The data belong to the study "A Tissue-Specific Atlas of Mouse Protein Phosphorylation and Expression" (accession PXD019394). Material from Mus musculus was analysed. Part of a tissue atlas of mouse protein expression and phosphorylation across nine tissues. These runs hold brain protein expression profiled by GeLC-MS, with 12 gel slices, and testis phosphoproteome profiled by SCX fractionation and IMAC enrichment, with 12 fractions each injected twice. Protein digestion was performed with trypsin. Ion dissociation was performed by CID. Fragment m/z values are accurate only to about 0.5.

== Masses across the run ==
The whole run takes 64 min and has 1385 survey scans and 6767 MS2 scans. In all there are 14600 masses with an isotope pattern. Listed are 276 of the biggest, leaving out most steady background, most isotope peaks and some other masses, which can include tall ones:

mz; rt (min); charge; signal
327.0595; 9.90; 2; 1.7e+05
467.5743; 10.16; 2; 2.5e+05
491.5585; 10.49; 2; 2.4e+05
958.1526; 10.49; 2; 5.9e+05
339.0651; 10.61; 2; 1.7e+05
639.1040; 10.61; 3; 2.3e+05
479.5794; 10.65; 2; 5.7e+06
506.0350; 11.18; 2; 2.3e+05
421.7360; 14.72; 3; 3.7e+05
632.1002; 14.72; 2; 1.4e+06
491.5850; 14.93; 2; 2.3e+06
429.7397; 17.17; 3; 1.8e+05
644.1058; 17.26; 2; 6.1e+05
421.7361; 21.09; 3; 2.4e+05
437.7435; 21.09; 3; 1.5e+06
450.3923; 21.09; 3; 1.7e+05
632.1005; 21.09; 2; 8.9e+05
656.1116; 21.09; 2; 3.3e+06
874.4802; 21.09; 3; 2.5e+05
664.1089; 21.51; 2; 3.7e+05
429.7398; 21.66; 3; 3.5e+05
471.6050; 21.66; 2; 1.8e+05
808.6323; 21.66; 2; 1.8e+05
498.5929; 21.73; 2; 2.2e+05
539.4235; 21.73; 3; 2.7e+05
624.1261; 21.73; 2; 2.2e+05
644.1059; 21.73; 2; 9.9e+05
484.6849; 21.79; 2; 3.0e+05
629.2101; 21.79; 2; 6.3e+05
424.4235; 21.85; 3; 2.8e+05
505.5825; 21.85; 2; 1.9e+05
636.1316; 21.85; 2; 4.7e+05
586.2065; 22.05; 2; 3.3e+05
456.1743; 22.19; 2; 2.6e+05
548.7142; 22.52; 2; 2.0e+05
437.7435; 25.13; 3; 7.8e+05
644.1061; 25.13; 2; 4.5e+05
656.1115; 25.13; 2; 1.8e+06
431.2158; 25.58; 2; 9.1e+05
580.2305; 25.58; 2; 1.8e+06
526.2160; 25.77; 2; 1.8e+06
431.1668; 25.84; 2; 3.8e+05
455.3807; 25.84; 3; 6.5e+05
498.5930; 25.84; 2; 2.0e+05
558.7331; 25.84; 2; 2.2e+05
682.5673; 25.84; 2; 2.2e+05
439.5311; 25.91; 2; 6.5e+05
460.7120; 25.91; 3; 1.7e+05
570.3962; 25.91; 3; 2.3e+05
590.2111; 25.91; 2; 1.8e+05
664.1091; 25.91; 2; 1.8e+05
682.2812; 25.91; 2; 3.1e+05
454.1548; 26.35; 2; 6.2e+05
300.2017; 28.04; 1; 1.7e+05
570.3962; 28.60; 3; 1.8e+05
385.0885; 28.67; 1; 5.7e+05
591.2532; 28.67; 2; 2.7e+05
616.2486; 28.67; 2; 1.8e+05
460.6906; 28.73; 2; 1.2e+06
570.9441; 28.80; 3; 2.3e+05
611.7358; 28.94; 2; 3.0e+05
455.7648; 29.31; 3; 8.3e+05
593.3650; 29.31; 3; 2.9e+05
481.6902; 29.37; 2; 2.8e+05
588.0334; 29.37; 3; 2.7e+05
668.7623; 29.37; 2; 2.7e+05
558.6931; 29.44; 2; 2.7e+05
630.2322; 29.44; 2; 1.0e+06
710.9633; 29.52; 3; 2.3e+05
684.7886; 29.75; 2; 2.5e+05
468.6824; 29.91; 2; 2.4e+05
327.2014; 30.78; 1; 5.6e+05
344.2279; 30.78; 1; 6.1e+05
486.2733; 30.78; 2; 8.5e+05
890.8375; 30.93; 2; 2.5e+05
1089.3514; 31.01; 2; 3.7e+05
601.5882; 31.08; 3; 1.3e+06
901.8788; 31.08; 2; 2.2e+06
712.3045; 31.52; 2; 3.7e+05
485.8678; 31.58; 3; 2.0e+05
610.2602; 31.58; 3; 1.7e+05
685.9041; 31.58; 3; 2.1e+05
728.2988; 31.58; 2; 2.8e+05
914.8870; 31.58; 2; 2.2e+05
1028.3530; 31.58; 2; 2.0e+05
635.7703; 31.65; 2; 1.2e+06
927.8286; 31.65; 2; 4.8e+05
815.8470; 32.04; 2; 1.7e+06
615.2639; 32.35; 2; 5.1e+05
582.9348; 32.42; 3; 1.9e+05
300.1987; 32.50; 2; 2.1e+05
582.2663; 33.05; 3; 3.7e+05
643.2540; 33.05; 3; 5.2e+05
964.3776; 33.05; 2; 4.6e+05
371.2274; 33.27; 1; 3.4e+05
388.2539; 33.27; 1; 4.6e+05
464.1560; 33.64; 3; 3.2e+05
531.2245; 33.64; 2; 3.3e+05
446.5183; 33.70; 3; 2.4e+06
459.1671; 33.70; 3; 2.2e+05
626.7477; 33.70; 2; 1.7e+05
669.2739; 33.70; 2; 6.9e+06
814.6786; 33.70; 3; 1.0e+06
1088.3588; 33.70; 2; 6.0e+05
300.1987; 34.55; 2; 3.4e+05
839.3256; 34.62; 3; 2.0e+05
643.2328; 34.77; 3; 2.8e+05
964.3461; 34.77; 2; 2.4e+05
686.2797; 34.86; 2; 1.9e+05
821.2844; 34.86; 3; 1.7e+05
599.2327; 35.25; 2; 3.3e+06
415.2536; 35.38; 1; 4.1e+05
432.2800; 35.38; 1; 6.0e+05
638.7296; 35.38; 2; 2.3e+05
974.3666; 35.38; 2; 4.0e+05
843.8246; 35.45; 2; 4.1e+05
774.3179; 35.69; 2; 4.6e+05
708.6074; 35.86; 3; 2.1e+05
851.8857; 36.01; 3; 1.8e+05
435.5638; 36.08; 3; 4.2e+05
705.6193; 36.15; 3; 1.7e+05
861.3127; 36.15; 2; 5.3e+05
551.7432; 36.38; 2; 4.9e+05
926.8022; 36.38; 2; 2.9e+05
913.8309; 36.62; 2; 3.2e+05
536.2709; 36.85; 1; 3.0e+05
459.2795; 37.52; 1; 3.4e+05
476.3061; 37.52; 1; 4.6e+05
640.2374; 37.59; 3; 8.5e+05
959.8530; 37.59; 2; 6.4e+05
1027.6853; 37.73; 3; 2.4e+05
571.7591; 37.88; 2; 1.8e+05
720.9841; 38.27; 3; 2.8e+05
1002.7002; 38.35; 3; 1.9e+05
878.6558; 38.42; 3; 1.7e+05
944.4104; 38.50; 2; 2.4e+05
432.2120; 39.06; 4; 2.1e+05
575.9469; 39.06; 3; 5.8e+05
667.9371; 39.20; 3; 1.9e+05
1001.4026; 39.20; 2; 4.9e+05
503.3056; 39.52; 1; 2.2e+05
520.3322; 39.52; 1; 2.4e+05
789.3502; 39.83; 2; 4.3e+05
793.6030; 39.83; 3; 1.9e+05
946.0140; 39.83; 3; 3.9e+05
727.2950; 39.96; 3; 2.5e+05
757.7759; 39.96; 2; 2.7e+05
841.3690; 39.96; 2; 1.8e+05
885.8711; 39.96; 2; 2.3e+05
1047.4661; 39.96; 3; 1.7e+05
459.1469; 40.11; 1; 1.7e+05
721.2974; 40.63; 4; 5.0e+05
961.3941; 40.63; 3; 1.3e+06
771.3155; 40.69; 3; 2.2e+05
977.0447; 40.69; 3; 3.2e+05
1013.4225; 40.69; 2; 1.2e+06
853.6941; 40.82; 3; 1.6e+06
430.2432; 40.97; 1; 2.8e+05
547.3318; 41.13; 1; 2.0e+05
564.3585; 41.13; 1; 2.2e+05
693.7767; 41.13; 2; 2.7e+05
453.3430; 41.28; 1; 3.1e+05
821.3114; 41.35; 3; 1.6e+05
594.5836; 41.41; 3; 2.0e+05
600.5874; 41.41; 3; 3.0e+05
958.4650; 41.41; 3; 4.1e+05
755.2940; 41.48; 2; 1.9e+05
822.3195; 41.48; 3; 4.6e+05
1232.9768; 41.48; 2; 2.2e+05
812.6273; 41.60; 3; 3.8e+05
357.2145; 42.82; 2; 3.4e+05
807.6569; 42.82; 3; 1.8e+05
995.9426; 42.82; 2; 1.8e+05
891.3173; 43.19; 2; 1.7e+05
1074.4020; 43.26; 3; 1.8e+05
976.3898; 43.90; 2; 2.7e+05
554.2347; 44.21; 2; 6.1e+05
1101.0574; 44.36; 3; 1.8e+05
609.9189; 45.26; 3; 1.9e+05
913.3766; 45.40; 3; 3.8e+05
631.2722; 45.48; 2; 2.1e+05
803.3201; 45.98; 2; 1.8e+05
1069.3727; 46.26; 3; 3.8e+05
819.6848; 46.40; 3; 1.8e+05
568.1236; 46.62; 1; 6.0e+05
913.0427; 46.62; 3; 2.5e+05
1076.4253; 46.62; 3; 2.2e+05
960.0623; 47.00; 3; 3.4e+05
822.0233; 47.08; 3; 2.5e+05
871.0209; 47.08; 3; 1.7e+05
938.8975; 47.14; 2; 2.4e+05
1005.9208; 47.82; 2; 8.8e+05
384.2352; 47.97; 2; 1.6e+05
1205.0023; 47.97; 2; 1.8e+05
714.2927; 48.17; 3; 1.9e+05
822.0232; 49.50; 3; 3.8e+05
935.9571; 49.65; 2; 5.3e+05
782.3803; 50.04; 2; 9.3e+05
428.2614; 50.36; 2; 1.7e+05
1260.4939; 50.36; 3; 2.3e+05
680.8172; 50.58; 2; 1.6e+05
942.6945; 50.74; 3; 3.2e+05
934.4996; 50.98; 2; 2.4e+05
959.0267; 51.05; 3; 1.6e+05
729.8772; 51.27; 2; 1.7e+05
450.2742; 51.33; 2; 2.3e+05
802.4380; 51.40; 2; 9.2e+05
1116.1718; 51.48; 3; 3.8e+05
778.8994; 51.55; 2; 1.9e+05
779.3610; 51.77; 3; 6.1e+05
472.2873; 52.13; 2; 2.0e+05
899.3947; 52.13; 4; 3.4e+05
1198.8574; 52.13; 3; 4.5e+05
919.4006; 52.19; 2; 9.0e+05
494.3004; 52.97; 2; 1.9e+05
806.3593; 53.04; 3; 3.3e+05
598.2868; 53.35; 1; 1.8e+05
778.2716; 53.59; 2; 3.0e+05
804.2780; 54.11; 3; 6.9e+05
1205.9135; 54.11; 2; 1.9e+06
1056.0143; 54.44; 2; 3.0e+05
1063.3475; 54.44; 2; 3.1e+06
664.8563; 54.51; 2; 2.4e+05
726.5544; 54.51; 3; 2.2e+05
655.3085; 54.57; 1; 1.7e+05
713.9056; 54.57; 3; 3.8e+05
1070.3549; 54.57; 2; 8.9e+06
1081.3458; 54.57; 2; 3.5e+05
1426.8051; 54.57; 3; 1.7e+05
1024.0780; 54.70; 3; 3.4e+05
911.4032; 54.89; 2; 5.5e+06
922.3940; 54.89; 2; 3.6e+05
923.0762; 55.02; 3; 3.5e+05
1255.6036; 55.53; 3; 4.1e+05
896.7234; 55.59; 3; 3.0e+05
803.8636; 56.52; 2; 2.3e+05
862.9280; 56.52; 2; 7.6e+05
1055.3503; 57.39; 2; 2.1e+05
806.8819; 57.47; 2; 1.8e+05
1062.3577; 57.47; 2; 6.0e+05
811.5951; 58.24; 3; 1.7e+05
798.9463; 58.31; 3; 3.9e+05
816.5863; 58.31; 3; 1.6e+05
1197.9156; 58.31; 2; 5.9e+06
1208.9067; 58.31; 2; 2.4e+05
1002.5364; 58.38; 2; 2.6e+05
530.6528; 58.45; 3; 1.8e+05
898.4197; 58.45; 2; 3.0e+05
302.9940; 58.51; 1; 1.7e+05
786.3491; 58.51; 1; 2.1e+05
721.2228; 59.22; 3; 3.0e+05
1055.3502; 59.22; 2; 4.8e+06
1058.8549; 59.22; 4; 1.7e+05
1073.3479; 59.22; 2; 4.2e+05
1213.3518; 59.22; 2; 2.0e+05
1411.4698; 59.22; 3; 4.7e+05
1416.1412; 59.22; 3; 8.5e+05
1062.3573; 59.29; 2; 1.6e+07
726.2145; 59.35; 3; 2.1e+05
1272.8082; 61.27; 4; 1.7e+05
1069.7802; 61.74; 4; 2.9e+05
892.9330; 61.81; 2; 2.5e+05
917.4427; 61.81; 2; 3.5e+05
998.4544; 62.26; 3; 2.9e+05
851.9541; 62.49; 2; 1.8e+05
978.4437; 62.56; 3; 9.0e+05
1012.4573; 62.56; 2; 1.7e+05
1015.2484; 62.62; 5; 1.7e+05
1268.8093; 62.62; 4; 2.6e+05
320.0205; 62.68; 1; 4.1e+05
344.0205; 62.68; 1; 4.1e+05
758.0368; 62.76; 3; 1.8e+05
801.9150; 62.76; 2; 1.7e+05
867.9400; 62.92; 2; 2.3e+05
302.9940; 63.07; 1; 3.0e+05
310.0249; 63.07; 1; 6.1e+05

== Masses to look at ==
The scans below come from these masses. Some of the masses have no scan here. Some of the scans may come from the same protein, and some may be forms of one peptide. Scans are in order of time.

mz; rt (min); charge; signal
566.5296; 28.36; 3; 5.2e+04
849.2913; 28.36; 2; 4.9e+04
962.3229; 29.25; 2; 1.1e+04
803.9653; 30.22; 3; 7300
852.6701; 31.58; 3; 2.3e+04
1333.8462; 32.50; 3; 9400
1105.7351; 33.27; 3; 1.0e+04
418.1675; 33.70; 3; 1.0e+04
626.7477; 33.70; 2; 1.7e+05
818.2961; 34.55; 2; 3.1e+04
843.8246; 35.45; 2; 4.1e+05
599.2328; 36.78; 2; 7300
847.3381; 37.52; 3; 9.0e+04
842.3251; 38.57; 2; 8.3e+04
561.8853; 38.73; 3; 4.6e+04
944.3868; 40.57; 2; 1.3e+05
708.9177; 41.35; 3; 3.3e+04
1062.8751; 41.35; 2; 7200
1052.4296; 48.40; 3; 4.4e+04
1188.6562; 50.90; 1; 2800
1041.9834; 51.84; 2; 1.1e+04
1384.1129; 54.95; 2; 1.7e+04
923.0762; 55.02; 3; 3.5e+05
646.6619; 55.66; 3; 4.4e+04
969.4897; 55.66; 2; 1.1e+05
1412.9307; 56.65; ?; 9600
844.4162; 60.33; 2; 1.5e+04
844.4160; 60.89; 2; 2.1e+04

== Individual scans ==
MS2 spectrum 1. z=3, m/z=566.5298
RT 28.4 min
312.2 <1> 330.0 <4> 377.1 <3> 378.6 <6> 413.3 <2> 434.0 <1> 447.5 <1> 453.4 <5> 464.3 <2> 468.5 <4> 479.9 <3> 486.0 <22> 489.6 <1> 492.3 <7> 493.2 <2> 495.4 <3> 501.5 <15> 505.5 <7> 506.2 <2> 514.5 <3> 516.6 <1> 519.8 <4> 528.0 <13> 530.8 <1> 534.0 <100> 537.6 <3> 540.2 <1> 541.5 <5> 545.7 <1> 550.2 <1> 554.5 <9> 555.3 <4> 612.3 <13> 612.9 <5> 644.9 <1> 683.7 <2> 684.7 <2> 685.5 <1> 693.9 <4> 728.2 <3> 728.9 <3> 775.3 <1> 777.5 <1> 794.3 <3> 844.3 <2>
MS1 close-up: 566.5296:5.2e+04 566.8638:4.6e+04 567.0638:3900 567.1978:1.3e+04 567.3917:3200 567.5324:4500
Peak identities:
- 492.3: y4
- 612.3: y10++
- 693.9: y11++ +Y
- 519.8: y9-H3PO4++
- 728.2: y12-H3PO4++
- 486.0: y12-H3PO4+++
- 464.3: b5-H3PO4
- 844.3: b8-H3PO4
- 554.5: b10-H3PO4++
- 534.0: p-H3PO4+++
- 493.2: y4 M+1
Ranked matches: {"SGS[+79.9663]YSGRS[+79.9663]PS[+79.9663]PYGR": 0.75, "S[+79.9663]GSYSGRS[+79.9663]PS[+79.9663]PYGR": 0.15}
These differ only in where the modification sits.

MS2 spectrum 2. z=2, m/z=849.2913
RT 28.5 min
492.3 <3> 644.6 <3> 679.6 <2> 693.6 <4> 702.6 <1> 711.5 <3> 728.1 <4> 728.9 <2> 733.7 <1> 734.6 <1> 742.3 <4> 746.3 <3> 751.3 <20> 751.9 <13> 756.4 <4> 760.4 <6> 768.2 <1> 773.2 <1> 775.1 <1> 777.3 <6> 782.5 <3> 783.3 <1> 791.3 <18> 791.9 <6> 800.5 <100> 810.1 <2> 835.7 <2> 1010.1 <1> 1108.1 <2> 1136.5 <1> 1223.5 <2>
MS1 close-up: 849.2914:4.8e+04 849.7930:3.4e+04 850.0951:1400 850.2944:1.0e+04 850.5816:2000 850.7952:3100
Peak identities:
- 492.3: y4
- 756.4: y6 +PS[+79.9663]
- 777.3: y12++
- 800.5: p-H3PO4++
Ranked matches: {"SGS[+79.9663]YSGRS[+79.9663]PS[+79.9663]PYGR": 0.60, "S[+79.9663]GSYSGRS[+79.9663]PS[+79.9663]PYGR": 0.05, "SGSY[+79.9663]SGRS[+79.9663]PS[+79.9663]PYGR": 0.05, "another sequence or form": 0.30}
These differ only in where the modification sits.

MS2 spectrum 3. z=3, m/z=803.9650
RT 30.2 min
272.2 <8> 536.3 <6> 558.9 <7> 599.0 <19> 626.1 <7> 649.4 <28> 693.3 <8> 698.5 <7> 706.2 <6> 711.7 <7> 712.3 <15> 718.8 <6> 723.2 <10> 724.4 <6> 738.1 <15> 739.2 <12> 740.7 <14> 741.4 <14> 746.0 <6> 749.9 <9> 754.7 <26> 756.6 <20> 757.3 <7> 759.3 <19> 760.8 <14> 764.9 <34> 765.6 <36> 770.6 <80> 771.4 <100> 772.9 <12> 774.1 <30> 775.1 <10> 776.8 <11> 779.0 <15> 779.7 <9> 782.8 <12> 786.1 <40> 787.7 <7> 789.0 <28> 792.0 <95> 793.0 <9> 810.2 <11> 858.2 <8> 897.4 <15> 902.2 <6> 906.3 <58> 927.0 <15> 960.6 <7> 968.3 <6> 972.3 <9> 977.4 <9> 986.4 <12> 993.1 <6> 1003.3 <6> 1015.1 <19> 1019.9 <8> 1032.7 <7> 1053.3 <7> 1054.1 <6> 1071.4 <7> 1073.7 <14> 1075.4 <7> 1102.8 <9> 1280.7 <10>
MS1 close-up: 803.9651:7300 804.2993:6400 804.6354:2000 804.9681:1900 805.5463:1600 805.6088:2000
Peak identities:
- 272.2: y2 +PR
- 599.0: y4 +C[+57.0215]S[+79.9663]
- 927.0: y7 +SQL
- 1071.4: y9 +GS
- 536.3: y9++
- 649.4: y11++ +PE
- 810.2: y14++ +PGS[+79.9663]
- 902.2: y16++ +NA
- 792.0: b9
- 698.5: b15++
- 786.1: b17++ +SS
- 906.3: b19++ +QL
- 986.4: b20++ +C[+57.0215]
- 1053.3: y9-H2O
- 774.1: b9-H2O
- 1015.1: b12-H3PO4
- 693.3: b16-H3PO4++
- 776.8: b17-H2O++
- 897.4: b19-H2O++
- 712.3: y13-H3PO4++ or y5
- 760.8: y14-H3PO4++ or y13++
- 771.4: p-H3PO4+++
- 793.0: b9 M+1
Ranked matches: {"ASGSGSC[+57.0215]NAPGS[+79.9663]PEGSSQLC[+57.0215]S[+79.9663]PR": 0.95}

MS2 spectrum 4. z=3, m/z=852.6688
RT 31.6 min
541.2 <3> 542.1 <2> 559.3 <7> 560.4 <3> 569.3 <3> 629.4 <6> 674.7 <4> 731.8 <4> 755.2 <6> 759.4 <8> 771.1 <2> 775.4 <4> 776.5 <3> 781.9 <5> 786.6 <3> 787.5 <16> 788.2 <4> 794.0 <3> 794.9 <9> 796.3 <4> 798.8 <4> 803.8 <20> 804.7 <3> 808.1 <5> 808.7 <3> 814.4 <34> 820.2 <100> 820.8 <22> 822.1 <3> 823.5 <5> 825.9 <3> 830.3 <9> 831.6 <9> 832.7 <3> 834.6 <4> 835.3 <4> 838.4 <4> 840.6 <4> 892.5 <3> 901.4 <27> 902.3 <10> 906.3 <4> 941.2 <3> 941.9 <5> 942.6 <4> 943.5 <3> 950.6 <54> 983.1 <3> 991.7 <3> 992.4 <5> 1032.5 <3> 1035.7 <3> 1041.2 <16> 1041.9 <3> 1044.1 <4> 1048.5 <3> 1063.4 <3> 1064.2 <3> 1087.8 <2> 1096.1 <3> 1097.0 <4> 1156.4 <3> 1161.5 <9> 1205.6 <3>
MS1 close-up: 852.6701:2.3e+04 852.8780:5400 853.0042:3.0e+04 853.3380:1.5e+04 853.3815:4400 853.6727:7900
Peak identities:
- 629.4: y5
- 796.3: y6 +S[+79.9663]
- 950.6: y16++
- 1041.2: y17++ +T[+79.9663]
- 1161.5: y19++ +LQ
- 901.4: y16-H3PO4++
- 559.3: b5-H3PO4
- 1044.1: b18-H3PO4++
- 820.2: p-H3PO4+++
- 560.4: b5-H3PO4 M+1
Ranked matches: {"SM[+15.9949]LQT[+79.9663]PPDQNLS[+79.9663]GSKS[+79.9663]PC[+57.0215]PQK": 0.55, "SM[+15.9949]LQT[+79.9663]PPDQNLSGS[+79.9663]KS[+79.9663]PC[+57.0215]PQK": 0.35, "another sequence or form": 0.10}
These differ only in where the modification sits.

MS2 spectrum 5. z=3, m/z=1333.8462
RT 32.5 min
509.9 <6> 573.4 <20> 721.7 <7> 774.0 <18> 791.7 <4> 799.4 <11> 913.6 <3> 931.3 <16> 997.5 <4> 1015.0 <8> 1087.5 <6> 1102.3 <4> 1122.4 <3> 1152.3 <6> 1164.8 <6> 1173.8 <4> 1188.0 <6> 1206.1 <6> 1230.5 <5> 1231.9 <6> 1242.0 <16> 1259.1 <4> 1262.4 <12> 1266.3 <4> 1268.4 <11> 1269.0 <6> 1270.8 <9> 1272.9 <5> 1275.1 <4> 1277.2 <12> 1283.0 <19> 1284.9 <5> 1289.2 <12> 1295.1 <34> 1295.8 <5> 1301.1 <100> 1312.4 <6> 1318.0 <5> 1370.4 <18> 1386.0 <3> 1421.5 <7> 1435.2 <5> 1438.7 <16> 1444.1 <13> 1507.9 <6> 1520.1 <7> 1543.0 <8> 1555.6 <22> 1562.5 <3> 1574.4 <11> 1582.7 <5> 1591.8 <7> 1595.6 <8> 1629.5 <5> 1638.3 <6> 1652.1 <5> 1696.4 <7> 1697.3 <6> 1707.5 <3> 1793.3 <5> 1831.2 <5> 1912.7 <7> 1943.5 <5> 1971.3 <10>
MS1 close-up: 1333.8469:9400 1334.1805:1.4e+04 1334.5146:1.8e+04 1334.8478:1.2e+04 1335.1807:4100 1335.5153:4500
Peak identities:
- 573.4: y5
- 799.4: y7 +PE
- 913.6: y8 +N
- 1087.5: y10 +SS
- 1370.4: y13 +PDA
- 931.3: y17++
- 1015.0: y18++ +S[+79.9663]
- 1259.1: y22++
- 1444.1: y26++
- 1262.4: y35+++
- 1231.9: b24++
- 1421.5: b27++ +S[+79.9663]PD
- 1435.2: y26-H2O++
- 1555.6: y29-H3PO4++
- 1595.6: y29-H2O++
- 1266.3: b25-H3PO4++
- 1301.1: p-H3PO4+++
Ranked matches: {"ASGSGSC[+57.0215]NAPGS[+79.9663]PEGSSQLC[+57.0215]S[+79.9663]PRAS[+79.9663]PDASSNPEPAETR": 0.60, "another sequence or form": 0.40}

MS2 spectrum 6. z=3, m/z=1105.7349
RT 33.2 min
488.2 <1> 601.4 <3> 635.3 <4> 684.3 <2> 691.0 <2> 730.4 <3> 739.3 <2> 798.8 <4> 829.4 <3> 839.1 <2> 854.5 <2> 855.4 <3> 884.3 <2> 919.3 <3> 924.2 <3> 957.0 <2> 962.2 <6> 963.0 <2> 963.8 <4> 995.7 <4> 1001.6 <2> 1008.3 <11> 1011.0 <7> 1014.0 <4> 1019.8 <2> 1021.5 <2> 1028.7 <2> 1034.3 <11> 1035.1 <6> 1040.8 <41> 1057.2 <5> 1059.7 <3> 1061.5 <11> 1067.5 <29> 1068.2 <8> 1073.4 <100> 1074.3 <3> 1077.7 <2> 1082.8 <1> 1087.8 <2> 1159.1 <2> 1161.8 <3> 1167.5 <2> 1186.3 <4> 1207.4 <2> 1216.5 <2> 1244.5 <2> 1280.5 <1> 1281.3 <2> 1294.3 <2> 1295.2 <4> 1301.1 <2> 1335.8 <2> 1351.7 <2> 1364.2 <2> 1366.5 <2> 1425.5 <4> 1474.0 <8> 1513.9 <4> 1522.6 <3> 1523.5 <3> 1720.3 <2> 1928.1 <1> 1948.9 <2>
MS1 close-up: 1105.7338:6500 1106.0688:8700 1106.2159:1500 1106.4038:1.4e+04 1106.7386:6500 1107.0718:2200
Peak identities:
- 601.4: y5
- 730.4: y6 +E
- 829.4: y7 +V
- 684.3: y11++
- 798.8: y13++ +TQ
- 1011.0: y16++ +S[+79.9663]QE
- 1216.5: y19++ +T[+79.9663]DD
- 884.3: b7
- 1295.2: b10 +T[+79.9663]DD
- 635.3: y11-H3PO4++
- 962.2: y16-H3PO4++
- 1059.7: y17-H2O++
- 1167.5: y19-H3PO4++
- 1073.4: p-H3PO4+++
Ranked matches: {"TDDS[+79.9663]QEKT[+79.9663]DDS[+79.9663]QETQDS[+79.9663]QKVELSEPR": 0.40, "T[+79.9663]DDSQEKT[+79.9663]DDS[+79.9663]QETQDS[+79.9663]QKVELSEPR": 0.25, "TDDS[+79.9663]QEKT[+79.9663]DDSQET[+79.9663]QDS[+79.9663]QKVELSEPR": 0.10, "T[+79.9663]DDSQEKT[+79.9663]DDSQET[+79.9663]QDS[+79.9663]QKVELSEPR": 0.10, "another sequence or form": 0.15}
These differ only in where the modification sits.

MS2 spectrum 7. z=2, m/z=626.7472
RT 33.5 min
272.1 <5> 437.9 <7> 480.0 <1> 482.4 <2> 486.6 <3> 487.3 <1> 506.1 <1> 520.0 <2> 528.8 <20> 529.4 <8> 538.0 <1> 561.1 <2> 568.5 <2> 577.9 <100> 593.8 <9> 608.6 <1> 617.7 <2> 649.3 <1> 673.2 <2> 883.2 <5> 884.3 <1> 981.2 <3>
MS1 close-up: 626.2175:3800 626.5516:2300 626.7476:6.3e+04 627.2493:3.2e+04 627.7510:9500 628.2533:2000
Peak identities:
- 272.1: y2 +PR
- 486.6: y7++
- 981.2: b7
- 437.9: y7-H3PO4++
- 506.1: b4-H3PO4
- 673.2: b5-H3PO4
- 883.2: b7-H3PO4
- 577.9: p-H3PO4++
- 884.3: b7-H3PO4 M+1
Ranked matches: {"S[+79.9663]LS[+79.9663]RS[+79.9663]PLPR": 0.95}

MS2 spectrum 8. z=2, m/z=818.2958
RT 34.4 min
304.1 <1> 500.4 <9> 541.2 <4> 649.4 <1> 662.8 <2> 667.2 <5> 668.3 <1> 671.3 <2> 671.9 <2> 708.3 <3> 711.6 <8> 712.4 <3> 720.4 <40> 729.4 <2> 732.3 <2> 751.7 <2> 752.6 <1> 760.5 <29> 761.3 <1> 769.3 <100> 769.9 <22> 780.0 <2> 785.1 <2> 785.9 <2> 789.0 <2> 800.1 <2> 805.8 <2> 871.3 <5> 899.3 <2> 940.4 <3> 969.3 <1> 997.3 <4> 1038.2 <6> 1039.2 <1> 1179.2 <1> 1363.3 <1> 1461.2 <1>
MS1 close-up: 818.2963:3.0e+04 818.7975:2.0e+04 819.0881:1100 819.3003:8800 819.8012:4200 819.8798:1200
Peak identities:
- 500.4: y4
- 667.2: y5 +S[+79.9663]
- 997.3: y7 +S[+79.9663]Y
- 760.5: y11++
- 969.3: b7
- 732.3: y6-H3PO4
- 899.3: y7-H3PO4
- 711.6: y11-H3PO4++
- 751.7: y11-H2O++
- 541.2: b5-H3PO4
- 708.3: b6-H3PO4
- 871.3: b7-H3PO4
- 1038.2: b8-H3PO4
- 769.3: p-H3PO4++
- 1039.2: b8-H3PO4 M+1
Ranked matches: {"DSRS[+79.9663]LS[+79.9663]YS[+79.9663]PVER": 0.85, "DS[+79.9663]RSLS[+79.9663]YS[+79.9663]PVER": 0.10}
These differ only in where the modification sits.

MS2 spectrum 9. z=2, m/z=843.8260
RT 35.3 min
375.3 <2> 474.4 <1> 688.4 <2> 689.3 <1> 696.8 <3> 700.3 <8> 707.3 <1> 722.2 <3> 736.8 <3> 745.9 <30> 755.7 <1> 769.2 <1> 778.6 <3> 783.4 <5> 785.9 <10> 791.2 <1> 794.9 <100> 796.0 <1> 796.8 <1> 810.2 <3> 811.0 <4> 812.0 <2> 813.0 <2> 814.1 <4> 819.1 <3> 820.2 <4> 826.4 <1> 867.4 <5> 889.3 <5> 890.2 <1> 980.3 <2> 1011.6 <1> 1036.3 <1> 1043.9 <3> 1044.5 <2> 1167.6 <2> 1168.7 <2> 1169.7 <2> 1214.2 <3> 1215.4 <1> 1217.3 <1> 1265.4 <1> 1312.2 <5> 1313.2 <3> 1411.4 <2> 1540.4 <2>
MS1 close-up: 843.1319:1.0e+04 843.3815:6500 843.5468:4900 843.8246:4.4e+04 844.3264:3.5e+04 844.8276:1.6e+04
Peak identities:
- 375.3: y3 +VEK
- 700.3: y6 +PEV
- 867.4: y7 +S[+79.9663]
- 820.2: b6
- 1312.2: b10
- 1411.4: b11 +V
- 1540.4: b12 +E
- 769.2: y7-H3PO4
- 1011.6: y9-H3PO4
- 722.2: b6-H3PO4
- 889.3: b7-H3PO4
- 1214.2: b10-H3PO4
- 794.9: p-H3PO4++
- 890.2: b7-H3PO4 M+1
- 1215.4: b10-H3PO4 M+1
Ranked matches: {"RS[+79.9663]S[+79.9663]SELS[+79.9663]PEVVEK": 0.60, "RS[+79.9663]SS[+79.9663]ELS[+79.9663]PEVVEK": 0.35}
These differ only in where the modification sits.

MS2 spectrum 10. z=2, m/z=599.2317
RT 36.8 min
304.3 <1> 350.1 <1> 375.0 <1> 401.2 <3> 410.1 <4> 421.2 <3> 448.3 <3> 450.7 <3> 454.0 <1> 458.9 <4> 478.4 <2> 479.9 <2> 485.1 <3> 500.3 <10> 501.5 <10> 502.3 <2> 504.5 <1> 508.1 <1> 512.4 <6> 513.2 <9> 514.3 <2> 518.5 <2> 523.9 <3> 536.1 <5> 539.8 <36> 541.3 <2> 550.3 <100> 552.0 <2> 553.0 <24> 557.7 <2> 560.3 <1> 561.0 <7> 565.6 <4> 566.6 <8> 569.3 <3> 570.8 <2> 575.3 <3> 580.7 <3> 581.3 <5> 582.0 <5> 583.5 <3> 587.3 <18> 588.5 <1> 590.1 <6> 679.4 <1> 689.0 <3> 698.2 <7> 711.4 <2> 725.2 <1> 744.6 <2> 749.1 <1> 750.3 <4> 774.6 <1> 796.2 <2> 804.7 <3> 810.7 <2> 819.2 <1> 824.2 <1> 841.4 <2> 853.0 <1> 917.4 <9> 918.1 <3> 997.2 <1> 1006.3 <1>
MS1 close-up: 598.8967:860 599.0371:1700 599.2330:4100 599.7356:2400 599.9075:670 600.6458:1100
Peak identities:
- 500.3: y4
- 587.3: y5 +S
- 750.3: y6 +Y
- 917.4: y7 +S[+79.9663]
- 698.2: b5
- 569.3: y5-H2O
- 350.1: b3-H3PO4
- 513.2: b4-H3PO4
- 550.3: p-H3PO4++
- 514.3: b4-H3PO4 M+1
Ranked matches: {"S[+79.9663]LS[+79.9663]YSPVER": 0.98}

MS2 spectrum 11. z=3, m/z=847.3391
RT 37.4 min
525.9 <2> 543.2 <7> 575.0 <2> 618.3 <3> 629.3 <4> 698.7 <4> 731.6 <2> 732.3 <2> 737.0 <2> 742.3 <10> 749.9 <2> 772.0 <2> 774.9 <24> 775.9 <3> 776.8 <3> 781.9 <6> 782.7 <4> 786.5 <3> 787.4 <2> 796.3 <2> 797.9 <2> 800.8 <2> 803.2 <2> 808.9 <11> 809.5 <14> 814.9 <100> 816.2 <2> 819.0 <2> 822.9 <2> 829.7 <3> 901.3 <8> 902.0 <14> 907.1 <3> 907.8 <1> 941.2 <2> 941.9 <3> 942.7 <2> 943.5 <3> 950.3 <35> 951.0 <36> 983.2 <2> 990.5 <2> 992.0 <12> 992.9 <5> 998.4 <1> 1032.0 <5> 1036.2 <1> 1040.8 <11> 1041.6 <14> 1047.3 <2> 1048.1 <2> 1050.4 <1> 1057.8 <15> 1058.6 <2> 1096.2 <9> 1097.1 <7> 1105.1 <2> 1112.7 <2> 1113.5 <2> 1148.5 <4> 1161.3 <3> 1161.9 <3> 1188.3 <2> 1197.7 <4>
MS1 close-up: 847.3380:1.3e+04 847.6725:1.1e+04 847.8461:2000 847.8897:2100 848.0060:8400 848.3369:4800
Peak identities:
- 629.3: y5
- 618.3: y10++
- 902.0: y15++
- 1040.8: y17++ +T[+79.9663]P
- 1105.1: y18++ +Q
- 774.9: y19+++ +L
- 808.9: b14++
- 1197.7: b20++
- 992.0: y17-H3PO4++
- 1112.7: y19-H3PO4++
- 742.3: y19-H3PO4+++
- 543.2: b5-H3PO4
- 950.3: b8 or y16++
- 1096.2: y18-H2O++ or y18-NH3++
- 814.9: p-H3PO4+++
Ranked matches: {"SMLQT[+79.9663]PPDQNLSGS[+79.9663]KS[+79.9663]PC[+57.0215]PQK": 0.60, "SMLQT[+79.9663]PPDQNLS[+79.9663]GSKS[+79.9663]PC[+57.0215]PQK": 0.20, "SMLQTPPDQNLS[+79.9663]GS[+79.9663]KS[+79.9663]PC[+57.0215]PQK": 0.05}
These differ only in where the modification sits.

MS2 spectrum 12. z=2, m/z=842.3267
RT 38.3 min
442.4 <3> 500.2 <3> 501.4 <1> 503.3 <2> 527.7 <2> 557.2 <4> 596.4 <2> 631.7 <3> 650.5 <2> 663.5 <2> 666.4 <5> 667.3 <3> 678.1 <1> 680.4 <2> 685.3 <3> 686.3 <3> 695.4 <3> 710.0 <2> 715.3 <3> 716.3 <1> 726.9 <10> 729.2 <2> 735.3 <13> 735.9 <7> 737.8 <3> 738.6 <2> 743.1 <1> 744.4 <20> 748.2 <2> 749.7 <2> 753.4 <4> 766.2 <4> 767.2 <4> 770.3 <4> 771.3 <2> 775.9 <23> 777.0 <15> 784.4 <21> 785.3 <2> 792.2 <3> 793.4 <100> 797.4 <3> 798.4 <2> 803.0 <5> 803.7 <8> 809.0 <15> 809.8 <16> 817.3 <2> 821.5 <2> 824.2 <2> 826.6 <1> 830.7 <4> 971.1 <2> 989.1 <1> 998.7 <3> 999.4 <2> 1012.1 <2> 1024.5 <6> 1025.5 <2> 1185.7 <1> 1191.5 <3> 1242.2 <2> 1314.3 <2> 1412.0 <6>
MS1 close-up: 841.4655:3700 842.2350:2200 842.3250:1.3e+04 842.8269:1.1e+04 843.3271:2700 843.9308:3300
Peak identities:
- 442.4: y4
- 557.2: y5 +D
- 685.3: y6 +K
- 1024.5: y9 +PEL
- 1191.5: y10 +S[+79.9663]
- 596.4: y10++
- 631.7: y11++ +A
- 715.3: y12++ +S[+79.9663]
- 666.4: y12-H3PO4++
- 1314.3: b12-H3PO4
- 793.4: p-H3PO4++
- 1025.5: y9 M+1
Ranked matches: {"SS[+79.9663]S[+79.9663]AS[+79.9663]PELKDGLPR": 0.50, "S[+79.9663]SS[+79.9663]AS[+79.9663]PELKDGLPR": 0.45}
These differ only in where the modification sits.

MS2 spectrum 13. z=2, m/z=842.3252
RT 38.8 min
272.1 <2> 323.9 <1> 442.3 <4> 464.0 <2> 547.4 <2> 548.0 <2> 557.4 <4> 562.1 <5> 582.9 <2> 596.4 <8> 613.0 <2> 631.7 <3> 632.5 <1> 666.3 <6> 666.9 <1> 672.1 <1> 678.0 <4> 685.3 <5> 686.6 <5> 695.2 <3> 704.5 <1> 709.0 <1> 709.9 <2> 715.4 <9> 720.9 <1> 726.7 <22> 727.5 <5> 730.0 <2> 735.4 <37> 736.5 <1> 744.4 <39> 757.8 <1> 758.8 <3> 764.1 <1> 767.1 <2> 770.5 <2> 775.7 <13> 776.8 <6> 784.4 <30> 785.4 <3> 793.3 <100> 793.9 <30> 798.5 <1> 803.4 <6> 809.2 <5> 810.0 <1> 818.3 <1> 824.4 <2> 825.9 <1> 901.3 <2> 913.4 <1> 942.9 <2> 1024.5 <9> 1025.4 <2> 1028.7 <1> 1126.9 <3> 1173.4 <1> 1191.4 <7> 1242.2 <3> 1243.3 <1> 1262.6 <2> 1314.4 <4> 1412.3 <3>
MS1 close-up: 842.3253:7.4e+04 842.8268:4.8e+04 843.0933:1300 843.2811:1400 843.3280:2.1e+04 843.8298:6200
Peak identities:
- 442.3: y4
- 557.4: y5 +D
- 685.3: y6 +K
- 1024.5: y9 +PEL
- 1191.4: y10 +S[+79.9663]
- 596.4: y10++
- 1262.6: y11 +A
- 631.7: y11++
- 715.4: y12++ +S[+79.9663]
- 758.8: y13++ +S
- 1242.2: b10
- 1412.3: b12 +GL
- 666.3: y12-H3PO4++
- 709.9: y13-H3PO4++
- 323.9: b3-H3PO4
- 562.1: b5-H3PO4
- 901.3: b8-H3PO4
- 1314.4: b12-H3PO4
- 793.3: p-H3PO4++
- 1025.4: y9 M+1
- 1243.3: b10 M+1
Ranked matches: {"S[+79.9663]SS[+79.9663]AS[+79.9663]PELKDGLPR": 0.80, "S[+79.9663]S[+79.9663]SAS[+79.9663]PELKDGLPR": 0.15, "SS[+79.9663]S[+79.9663]AS[+79.9663]PELKDGLPR": 0.05}
These differ only in where the modification sits.

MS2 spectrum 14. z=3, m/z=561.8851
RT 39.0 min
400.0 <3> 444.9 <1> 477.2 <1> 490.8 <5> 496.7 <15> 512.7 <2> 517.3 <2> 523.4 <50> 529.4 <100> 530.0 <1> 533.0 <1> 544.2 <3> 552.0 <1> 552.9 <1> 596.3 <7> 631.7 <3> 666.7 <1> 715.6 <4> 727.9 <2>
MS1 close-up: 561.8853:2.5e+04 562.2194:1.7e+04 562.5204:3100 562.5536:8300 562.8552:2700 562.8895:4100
Peak identities:
- 400.0: y7++
- 596.3: y10++ +S[+79.9663]PE
- 631.7: y11++ +A
- 715.6: y12++ +S[+79.9663]
- 529.4: p-H3PO4+++
Ranked matches: {"S[+79.9663]SS[+79.9663]AS[+79.9663]PELKDGLPR": 0.25, "SS[+79.9663]S[+79.9663]AS[+79.9663]PELKDGLPR": 0.25, "S[+79.9663]S[+79.9663]SAS[+79.9663]PELKDGLPR": 0.15, "another sequence or form": 0.35}
These differ only in where the modification sits.

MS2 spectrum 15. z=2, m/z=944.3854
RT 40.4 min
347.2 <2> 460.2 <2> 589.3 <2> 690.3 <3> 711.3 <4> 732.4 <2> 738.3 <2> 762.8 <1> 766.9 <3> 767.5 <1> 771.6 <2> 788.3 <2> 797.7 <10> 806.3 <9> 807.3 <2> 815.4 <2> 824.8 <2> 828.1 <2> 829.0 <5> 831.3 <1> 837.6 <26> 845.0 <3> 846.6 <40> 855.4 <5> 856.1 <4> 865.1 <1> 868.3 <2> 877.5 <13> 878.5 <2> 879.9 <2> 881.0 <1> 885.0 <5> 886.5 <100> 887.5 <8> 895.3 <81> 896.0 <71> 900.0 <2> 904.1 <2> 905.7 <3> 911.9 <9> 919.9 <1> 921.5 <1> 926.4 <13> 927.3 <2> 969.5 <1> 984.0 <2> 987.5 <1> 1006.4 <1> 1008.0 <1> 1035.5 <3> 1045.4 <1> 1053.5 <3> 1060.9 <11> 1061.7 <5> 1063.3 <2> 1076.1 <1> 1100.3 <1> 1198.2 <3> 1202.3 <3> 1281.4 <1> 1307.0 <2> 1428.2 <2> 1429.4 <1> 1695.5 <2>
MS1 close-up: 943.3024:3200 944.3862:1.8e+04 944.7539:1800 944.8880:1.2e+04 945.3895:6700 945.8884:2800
Peak identities:
- 347.2: y3 +TAR
- 690.3: y6 +TEL
- 886.5: y8 +PV
- 1053.5: y9 +S[+79.9663]
- 1198.2: b10
- 868.3: y8-H2O
- 1035.5: y9-H2O
- 1202.3: y10-H2O
- 766.9: y13-H3PO4++
- 1100.3: b10-H3PO4
- 895.3: p-H3PO4++
- 887.5: y8 M+1
Ranked matches: {"GSLS[+79.9663]RSS[+79.9663]S[+79.9663]PVTELTAR": 0.35, "GSLS[+79.9663]RS[+79.9663]SS[+79.9663]PVTELTAR": 0.35, "GSLSRS[+79.9663]S[+79.9663]S[+79.9663]PVTELTAR": 0.05, "another sequence or form": 0.25}
These differ only in where the modification sits.

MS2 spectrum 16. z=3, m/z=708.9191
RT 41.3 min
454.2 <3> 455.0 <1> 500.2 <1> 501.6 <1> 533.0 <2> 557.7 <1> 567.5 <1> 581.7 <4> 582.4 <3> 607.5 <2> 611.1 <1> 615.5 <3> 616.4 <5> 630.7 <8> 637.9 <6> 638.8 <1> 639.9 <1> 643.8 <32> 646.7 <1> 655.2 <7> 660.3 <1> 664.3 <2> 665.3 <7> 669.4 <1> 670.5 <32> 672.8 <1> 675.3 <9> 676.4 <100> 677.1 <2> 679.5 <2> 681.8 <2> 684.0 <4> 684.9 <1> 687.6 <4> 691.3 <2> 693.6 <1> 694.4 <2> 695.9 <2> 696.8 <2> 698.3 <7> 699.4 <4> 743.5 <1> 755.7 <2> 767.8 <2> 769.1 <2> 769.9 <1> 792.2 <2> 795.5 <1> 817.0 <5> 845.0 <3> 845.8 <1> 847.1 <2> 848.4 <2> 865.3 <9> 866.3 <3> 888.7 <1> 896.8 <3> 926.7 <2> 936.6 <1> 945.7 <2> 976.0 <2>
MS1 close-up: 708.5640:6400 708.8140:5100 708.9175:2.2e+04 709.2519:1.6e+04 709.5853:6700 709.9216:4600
Peak identities:
- 698.3: y6
- 792.2: y12++
- 817.0: y13-H3PO4++
- 896.8: y14-H3PO4++
- 665.3: b10-H3PO4++
- 926.7: b15-H3PO4++
- 865.3: y7 or b6
- 676.4: p-H3PO4+++
- 699.4: y6 M+1
Ranked matches: {"M[+15.9949]SC[+57.0215]FS[+79.9663]RPS[+79.9663]MS[+79.9663]PTPLDR": 0.85, "another sequence or form": 0.15}

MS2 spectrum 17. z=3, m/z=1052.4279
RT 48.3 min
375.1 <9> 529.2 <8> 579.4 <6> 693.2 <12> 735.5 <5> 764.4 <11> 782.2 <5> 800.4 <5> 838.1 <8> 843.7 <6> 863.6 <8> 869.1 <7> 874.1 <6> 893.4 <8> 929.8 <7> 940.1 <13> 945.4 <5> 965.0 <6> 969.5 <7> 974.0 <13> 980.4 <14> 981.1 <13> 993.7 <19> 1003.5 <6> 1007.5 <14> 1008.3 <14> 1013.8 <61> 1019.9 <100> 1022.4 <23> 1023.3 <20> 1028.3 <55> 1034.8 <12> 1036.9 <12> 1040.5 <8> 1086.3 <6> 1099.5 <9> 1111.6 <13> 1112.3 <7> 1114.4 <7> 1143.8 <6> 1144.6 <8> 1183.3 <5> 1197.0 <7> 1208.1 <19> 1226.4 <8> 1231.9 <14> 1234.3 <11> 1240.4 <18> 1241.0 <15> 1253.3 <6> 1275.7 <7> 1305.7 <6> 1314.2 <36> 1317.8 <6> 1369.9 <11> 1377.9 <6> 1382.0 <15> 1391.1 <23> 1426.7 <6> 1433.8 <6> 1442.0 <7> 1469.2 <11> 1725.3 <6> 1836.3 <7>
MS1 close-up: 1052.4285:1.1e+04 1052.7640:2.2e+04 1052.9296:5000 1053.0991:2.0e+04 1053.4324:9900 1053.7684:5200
Peak identities:
- 375.1: y3 +AER
- 579.4: y5 +GF
- 693.2: y6 +N
- 764.4: y7 +A
- 893.4: y8 +E
- 980.4: y9 +S
- 800.4: y14++
- 843.7: y15++ +S
- 965.0: y17++ +EL
- 1022.4: y18++ +D
- 1143.8: y21++ +ATA
- 1314.2: y25++
- 529.2: b5
- 1112.3: b12
- 735.5: b15++ +DEL
- 1231.9: b24++
- 1391.1: b27++ +NGF
- 1426.7: b28++ +A
- 1099.5: y20-H2O++
- 1183.3: b24-H3PO4++
- 1240.4: b25-H3PO4++
- 1382.0: b27-H2O++
- 1442.0: b29-H3PO4++
- 1013.8: y18-H2O++ or y18-NH3++
- 1019.9: p-H3PO4+++
Ranked matches: {"ESLAQGPDAATADELSS[+79.9663]LGS[+79.9663]DSEANGFAER": 0.55, "ESLAQGPDAATADELS[+79.9663]SLGS[+79.9663]DSEANGFAER": 0.15, "ESLAQGPDAATADELS[+79.9663]S[+79.9663]LGSDSEANGFAER": 0.10, "ESLAQGPDAATADELSS[+79.9663]LGSDS[+79.9663]EANGFAER": 0.10}
These differ only in where the modification sits.

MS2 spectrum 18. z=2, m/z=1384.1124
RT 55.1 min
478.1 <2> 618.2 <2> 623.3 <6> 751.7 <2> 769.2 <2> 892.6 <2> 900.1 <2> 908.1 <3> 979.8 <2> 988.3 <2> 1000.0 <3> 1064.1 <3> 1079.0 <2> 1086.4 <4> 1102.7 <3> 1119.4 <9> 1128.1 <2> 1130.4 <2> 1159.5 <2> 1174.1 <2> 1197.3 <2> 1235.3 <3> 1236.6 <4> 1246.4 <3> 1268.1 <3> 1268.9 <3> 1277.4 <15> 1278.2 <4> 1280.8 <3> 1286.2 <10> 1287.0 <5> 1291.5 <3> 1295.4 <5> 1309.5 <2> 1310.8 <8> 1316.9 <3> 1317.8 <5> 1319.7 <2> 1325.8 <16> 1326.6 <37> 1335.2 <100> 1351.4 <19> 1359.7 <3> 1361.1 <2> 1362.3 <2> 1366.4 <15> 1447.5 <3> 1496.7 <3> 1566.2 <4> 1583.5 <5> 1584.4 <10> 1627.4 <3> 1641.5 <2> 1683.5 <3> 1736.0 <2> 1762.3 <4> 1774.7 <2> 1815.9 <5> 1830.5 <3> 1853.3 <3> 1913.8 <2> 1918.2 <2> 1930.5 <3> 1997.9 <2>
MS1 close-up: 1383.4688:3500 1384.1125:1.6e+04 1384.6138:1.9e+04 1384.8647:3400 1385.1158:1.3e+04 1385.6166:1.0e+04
Peak identities:
- 623.3: y5
- 1086.4: y9
- 1815.9: y16
- 1128.1: y21++
- 1310.8: b14
- 1359.7: y12-H3PO4
- 1000.0: y19-H3PO4++
- 1079.0: y21-H3PO4++
- 1119.4: y21-H2O++
- 1335.2: p-H3PO4++
Ranked matches: {"GLNLDGTPALSTLGGFS[+79.9663]PAS[+79.9663]KPSS[+79.9663]PR": 0.45, "GLNLDGTPALSTLGGFS[+79.9663]PAS[+79.9663]KPS[+79.9663]SPR": 0.10, "GLNLDGTPALS[+79.9663]TLGGFSPAS[+79.9663]KPSS[+79.9663]PR": 0.05, "GLNLDGTPALSTLGGFS[+79.9663]PASKPS[+79.9663]S[+79.9663]PR": 0.05, "another sequence or form": 0.35}
These differ only in where the modification sits.

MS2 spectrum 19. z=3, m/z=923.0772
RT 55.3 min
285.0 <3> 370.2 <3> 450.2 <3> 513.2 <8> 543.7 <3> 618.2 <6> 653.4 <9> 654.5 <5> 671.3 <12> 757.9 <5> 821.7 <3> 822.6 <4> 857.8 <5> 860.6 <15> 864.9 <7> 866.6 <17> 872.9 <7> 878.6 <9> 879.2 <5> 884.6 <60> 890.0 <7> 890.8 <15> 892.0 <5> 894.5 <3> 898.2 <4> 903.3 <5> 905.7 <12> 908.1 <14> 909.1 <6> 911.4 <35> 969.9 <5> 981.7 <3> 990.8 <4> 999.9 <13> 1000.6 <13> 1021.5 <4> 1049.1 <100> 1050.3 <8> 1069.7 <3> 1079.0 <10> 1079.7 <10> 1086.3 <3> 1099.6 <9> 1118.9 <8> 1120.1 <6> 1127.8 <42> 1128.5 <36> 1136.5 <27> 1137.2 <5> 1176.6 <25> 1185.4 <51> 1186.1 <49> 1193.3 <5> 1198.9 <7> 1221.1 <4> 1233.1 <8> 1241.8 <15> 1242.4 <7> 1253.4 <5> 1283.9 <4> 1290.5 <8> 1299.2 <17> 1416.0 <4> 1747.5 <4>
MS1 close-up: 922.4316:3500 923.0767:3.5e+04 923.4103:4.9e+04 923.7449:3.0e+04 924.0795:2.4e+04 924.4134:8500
Peak identities:
- 1086.3: y9
- 1253.4: y10 +S[+79.9663]
- 864.9: y15++
- 908.1: y16++ +S
- 1000.6: y18++ +AL
- 1049.1: y19++ +P
- 1099.6: y20++ +T
- 1127.8: y21++ +G
- 1185.4: y22++ +D
- 1241.8: y23++ +L
- 1299.2: y24++ +N
- 866.6: y24+++
- 285.0: b3 +GLN
- 513.2: b5 +LD
- 671.3: b7 +GT
- 890.0: b18++
- 999.9: y19-H3PO4++
- 1079.0: y21-H3PO4++
- 1118.9: y21-H2O++
- 1136.5: y22-H3PO4++
- 1176.6: y22-H2O++
- 1193.3: y23-H3PO4++
- 1233.1: y23-H2O++
- 860.6: y24-H2O+++
- 653.4: b7-H2O
- 1021.5: b11-H2O
- 890.8: p-H3PO4+++
Ranked matches: {"GLNLDGTPALSTLGGFS[+79.9663]PASKPS[+79.9663]S[+79.9663]PR": 0.50, "GLNLDGTPALSTLGGFS[+79.9663]PAS[+79.9663]KPSS[+79.9663]PR": 0.25, "GLNLDGTPALSTLGGFS[+79.9663]PAS[+79.9663]KPS[+79.9663]SPR": 0.05, "another sequence or form": 0.20}
These differ only in where the modification sits.

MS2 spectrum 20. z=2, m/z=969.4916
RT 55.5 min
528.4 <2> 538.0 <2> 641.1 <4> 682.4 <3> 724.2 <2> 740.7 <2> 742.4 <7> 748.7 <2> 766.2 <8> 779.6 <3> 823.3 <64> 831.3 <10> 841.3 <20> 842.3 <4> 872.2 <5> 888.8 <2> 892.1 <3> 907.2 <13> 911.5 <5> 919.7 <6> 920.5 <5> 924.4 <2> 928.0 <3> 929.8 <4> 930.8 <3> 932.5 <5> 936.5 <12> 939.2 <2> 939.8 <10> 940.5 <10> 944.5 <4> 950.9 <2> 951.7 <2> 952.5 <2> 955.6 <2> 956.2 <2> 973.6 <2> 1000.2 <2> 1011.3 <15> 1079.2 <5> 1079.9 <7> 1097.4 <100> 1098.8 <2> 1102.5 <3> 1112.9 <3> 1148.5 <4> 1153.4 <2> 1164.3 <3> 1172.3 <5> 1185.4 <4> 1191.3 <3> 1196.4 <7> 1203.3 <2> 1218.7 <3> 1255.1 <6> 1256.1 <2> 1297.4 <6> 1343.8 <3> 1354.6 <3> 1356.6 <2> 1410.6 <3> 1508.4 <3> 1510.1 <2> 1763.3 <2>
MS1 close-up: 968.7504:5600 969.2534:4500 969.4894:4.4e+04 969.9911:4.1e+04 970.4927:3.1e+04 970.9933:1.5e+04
Peak identities:
- 766.2: y6
- 1000.2: y8 +AY
- 1097.4: y9 +P
- 1196.4: y10 +V
- 1297.4: y11 +T
- 1410.6: y12 +I
- 641.1: b6
- 742.4: b7 +T
- 841.3: b8 +V
- 1172.3: b11 +PAY
- 1079.2: y9-H2O
- 724.2: b7-H2O
- 823.3: b8-H2O
- 842.3: b8 M+1
Ranked matches: {"[+43.0058]-VQSAVITVPAYFNDSQR": 0.85, "another sequence or form": 0.15}

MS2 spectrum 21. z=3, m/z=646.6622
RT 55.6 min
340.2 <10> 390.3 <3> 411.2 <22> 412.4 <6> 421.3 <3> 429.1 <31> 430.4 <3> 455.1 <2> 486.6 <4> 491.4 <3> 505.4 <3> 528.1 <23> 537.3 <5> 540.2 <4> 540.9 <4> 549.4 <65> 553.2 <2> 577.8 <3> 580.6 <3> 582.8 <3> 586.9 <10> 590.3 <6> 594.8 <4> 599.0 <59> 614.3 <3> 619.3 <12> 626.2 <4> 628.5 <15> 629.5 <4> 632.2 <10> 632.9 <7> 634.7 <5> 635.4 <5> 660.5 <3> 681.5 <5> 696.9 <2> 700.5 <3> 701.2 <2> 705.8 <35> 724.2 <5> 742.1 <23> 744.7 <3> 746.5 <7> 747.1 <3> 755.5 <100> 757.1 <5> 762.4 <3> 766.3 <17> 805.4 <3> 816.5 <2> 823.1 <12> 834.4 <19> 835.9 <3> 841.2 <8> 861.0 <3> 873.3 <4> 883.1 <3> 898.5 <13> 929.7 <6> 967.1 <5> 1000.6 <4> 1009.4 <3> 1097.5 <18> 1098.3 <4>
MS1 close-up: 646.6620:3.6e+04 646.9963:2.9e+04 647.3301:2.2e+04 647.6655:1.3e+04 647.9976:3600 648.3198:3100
The same neutral mass as scan 20, at another charge and at about the same time. The peaks in common include that scan's b7, b8, y6 and y9.
Peak identities:
- 619.3: y5
- 766.3: y6 +F
- 1097.5: y9 +PAY
- 549.4: y9++
- 599.0: y10++ +V
- 705.8: y12++ +IT
- 755.5: y13++ +V
- 834.4: y15++ +SA
- 898.5: y16++ +Q
- 429.1: b4
- 528.1: b5 +V
- 742.1: b7 +IT
- 841.2: b8 +V
- 1009.4: b10 +PA
- 586.9: b11++ +Y
- 340.2: b3-H2O
- 411.2: b4-H2O
Ranked matches: {"[+43.0058]-VQSAVITVPAYFNDSQR": 0.85, "another sequence or form": 0.15}

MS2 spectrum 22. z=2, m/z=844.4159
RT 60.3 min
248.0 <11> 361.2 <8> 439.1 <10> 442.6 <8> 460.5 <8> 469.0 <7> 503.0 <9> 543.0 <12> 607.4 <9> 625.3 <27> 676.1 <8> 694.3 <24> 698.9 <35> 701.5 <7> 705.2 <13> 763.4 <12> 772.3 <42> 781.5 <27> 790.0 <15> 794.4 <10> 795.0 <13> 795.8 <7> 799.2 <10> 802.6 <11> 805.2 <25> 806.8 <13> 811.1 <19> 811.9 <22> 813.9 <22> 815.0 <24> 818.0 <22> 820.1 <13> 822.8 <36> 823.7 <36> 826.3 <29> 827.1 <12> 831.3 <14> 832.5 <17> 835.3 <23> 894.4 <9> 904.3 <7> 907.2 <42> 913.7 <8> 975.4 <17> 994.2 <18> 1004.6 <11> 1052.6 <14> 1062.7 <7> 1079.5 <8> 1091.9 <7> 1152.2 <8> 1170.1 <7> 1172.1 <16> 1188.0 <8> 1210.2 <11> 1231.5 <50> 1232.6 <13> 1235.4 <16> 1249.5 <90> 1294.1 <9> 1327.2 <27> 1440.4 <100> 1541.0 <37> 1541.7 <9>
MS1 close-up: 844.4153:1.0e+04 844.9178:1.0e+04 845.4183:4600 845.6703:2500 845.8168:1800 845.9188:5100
Peak identities:
- 248.0: y2 +TK
- 361.2: y3 +L
- 694.3: y6 +SM[+15.9949]V
- 894.4: y8 +IS
- 1152.2: y10 +EE
- 1249.5: y11 +P
- 625.3: y11++
- 698.9: y12++ +F
- 772.3: y13++ +F
- 439.1: b3 +[+43.0058]-TFF
- 907.2: b7
- 994.2: b8 +S
- 1327.2: b11 +SM[+15.9949]V
- 1440.4: b12 +L
- 1541.7: b13 +T
- 676.1: y6-H2O
- 1210.2: b10-H2O
- 835.3: p-H2O++
Ranked matches: {"[+43.0058]-TFFPEEISSM[+15.9949]VLTK": 0.90}

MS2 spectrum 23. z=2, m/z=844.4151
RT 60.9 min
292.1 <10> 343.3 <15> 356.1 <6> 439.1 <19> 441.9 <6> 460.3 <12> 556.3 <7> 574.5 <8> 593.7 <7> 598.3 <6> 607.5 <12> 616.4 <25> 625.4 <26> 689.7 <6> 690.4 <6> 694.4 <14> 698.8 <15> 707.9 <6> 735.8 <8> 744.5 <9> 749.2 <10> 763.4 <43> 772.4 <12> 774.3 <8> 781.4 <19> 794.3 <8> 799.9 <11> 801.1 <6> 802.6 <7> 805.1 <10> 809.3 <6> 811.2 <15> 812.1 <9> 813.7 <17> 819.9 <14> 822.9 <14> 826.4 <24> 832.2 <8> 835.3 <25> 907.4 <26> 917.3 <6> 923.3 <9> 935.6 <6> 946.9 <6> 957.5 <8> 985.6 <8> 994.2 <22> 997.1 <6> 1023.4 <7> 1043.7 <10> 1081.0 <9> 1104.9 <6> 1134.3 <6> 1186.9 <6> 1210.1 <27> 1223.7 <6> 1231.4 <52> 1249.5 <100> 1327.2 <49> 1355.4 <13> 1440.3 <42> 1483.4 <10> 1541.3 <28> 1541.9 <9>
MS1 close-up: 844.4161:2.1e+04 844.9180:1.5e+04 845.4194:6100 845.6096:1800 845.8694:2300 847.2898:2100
The same precursor as scan 22. Recurring here: scan 22's b8, b11, b12, y6, y11, y11++, y12++ and y13++.
Peak identities:
- 460.3: y4
- 607.5: y5 +M[+15.9949]
- 694.4: y6 +S
- 781.4: y7 +S
- 1023.4: y9 +EI
- 1249.5: y11 +PE
- 625.4: y11++
- 698.8: y12++ +F
- 772.4: y13++ +F
- 292.1: b2 +[+43.0058]-TF
- 439.1: b3 +F
- 794.3: b6 +PEE
- 907.4: b7 +I
- 994.2: b8 +S
- 1327.2: b11 +SM[+15.9949]V
- 1440.3: b12 +L
- 1134.3: y10-H2O
- 616.4: y11-H2O++
- 689.7: y12-H2O++
- 763.4: y13-H2O++ or y7-H2O
- 835.3: p-H2O++
Ranked matches: {"[+43.0058]-TFFPEEISSM[+15.9949]VLTK": 0.90}

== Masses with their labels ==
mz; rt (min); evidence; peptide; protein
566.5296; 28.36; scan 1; SGS[+79.9663]YSGRS[+79.9663]PS[+79.9663]PYGR (site uncertain); Cdk12
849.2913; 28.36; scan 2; SGS[+79.9663]YSGRS[+79.9663]PS[+79.9663]PYGR (uncertain); Cdk12, if the peptide is right
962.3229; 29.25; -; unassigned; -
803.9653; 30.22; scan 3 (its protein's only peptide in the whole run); ASGSGSC[+57.0215]NAPGS[+79.9663]PEGSSQLC[+57.0215]S[+79.9663]PR; Bin2 (rests on one peptide)
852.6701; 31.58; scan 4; SM[+15.9949]LQT[+79.9663]PPDQNLS[+79.9663]GSKS[+79.9663]PC[+57.0215]PQK (site uncertain); Srrm2
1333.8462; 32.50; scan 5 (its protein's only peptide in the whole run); ASGSGSC[+57.0215]NAPGS[+79.9663]PEGSSQLC[+57.0215]S[+79.9663]PRAS[+79.9663]PDASSNPEPAETR (uncertain); Bin2, if the peptide is right (rests on one peptide)
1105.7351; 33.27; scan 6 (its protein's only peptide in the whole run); TDDS[+79.9663]QEKT[+79.9663]DDS[+79.9663]QETQDS[+79.9663]QKVELSEPR (site uncertain); Mcm3 (rests on one peptide)
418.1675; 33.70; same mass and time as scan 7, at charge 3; S[+79.9663]LS[+79.9663]RS[+79.9663]PLPR; a variant or close relative of Cdk12
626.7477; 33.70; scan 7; S[+79.9663]LS[+79.9663]RS[+79.9663]PLPR; a variant or close relative of Cdk12
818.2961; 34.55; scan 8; DSRS[+79.9663]LS[+79.9663]YS[+79.9663]PVER (site uncertain); Srrm2
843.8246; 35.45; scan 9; RS[+79.9663]S[+79.9663]SELS[+79.9663]PEVVEK (site uncertain); Srrm2
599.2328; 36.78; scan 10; S[+79.9663]LS[+79.9663]YSPVER; Srrm2
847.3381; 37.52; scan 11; SMLQT[+79.9663]PPDQNLSGS[+79.9663]KS[+79.9663]PC[+57.0215]PQK (site uncertain); Srrm2
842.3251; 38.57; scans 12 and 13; S[+79.9663]SS[+79.9663]AS[+79.9663]PELKDGLPR (site uncertain); Srrm2
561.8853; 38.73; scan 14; S[+79.9663]SS[+79.9663]AS[+79.9663]PELKDGLPR (only a guess); Srrm2, if the peptide is right
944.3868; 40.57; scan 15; GSLS[+79.9663]RSS[+79.9663]S[+79.9663]PVTELTAR (only a guess); Srrm2, if the peptide is right
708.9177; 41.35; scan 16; M[+15.9949]SC[+57.0215]FS[+79.9663]RPS[+79.9663]MS[+79.9663]PTPLDR; Srrm2
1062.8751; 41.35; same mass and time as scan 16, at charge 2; M[+15.9949]SC[+57.0215]FS[+79.9663]RPS[+79.9663]MS[+79.9663]PTPLDR; Srrm2
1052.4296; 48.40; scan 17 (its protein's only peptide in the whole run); ESLAQGPDAATADELSS[+79.9663]LGS[+79.9663]DSEANGFAER (site uncertain); Tbc1d10a (rests on one peptide)
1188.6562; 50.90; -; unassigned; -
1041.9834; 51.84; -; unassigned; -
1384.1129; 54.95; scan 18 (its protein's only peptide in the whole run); GLNLDGTPALSTLGGFS[+79.9663]PAS[+79.9663]KPSS[+79.9663]PR (only a guess); Ccnl1, if the peptide is right (rests on one peptide)
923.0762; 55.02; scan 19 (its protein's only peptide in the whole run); GLNLDGTPALSTLGGFS[+79.9663]PASKPS[+79.9663]S[+79.9663]PR (site uncertain); Ccnl1 (rests on one peptide)
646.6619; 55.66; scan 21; [+43.0058]-VQSAVITVPAYFNDSQR; Hspa2
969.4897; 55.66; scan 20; [+43.0058]-VQSAVITVPAYFNDSQR; Hspa2
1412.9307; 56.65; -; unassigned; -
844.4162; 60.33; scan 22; [+43.0058]-TFFPEEISSM[+15.9949]VLTK; Hspa2
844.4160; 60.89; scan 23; [+43.0058]-TFFPEEISSM[+15.9949]VLTK; Hspa2

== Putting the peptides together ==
- Scans 1 and 7: 2 peptides of Cyclin-dependent kinase 12 (Cdk12, Q14AX6) or of its close relatives. Scan 2 may belong here too.
- Scans 4, 8, 9, 10, 11, 12, 13 and 16: 6 peptides of Serine/arginine repetitive matrix protein 2 (Srrm2, Q8BTI8). These scans cover residues 969-989, 1337-1349, 1376-1389, 2066-2081 and 2641-2652 of its 2703 residues. Scans 14 and 15 may belong here too.
- Scans 20, 21, 22 and 23: 2 peptides of Heat shock-related 70 kDa protein 2 (Hspa2, P17156). These scans cover residues 114-127 and 140-156 of its 633 residues.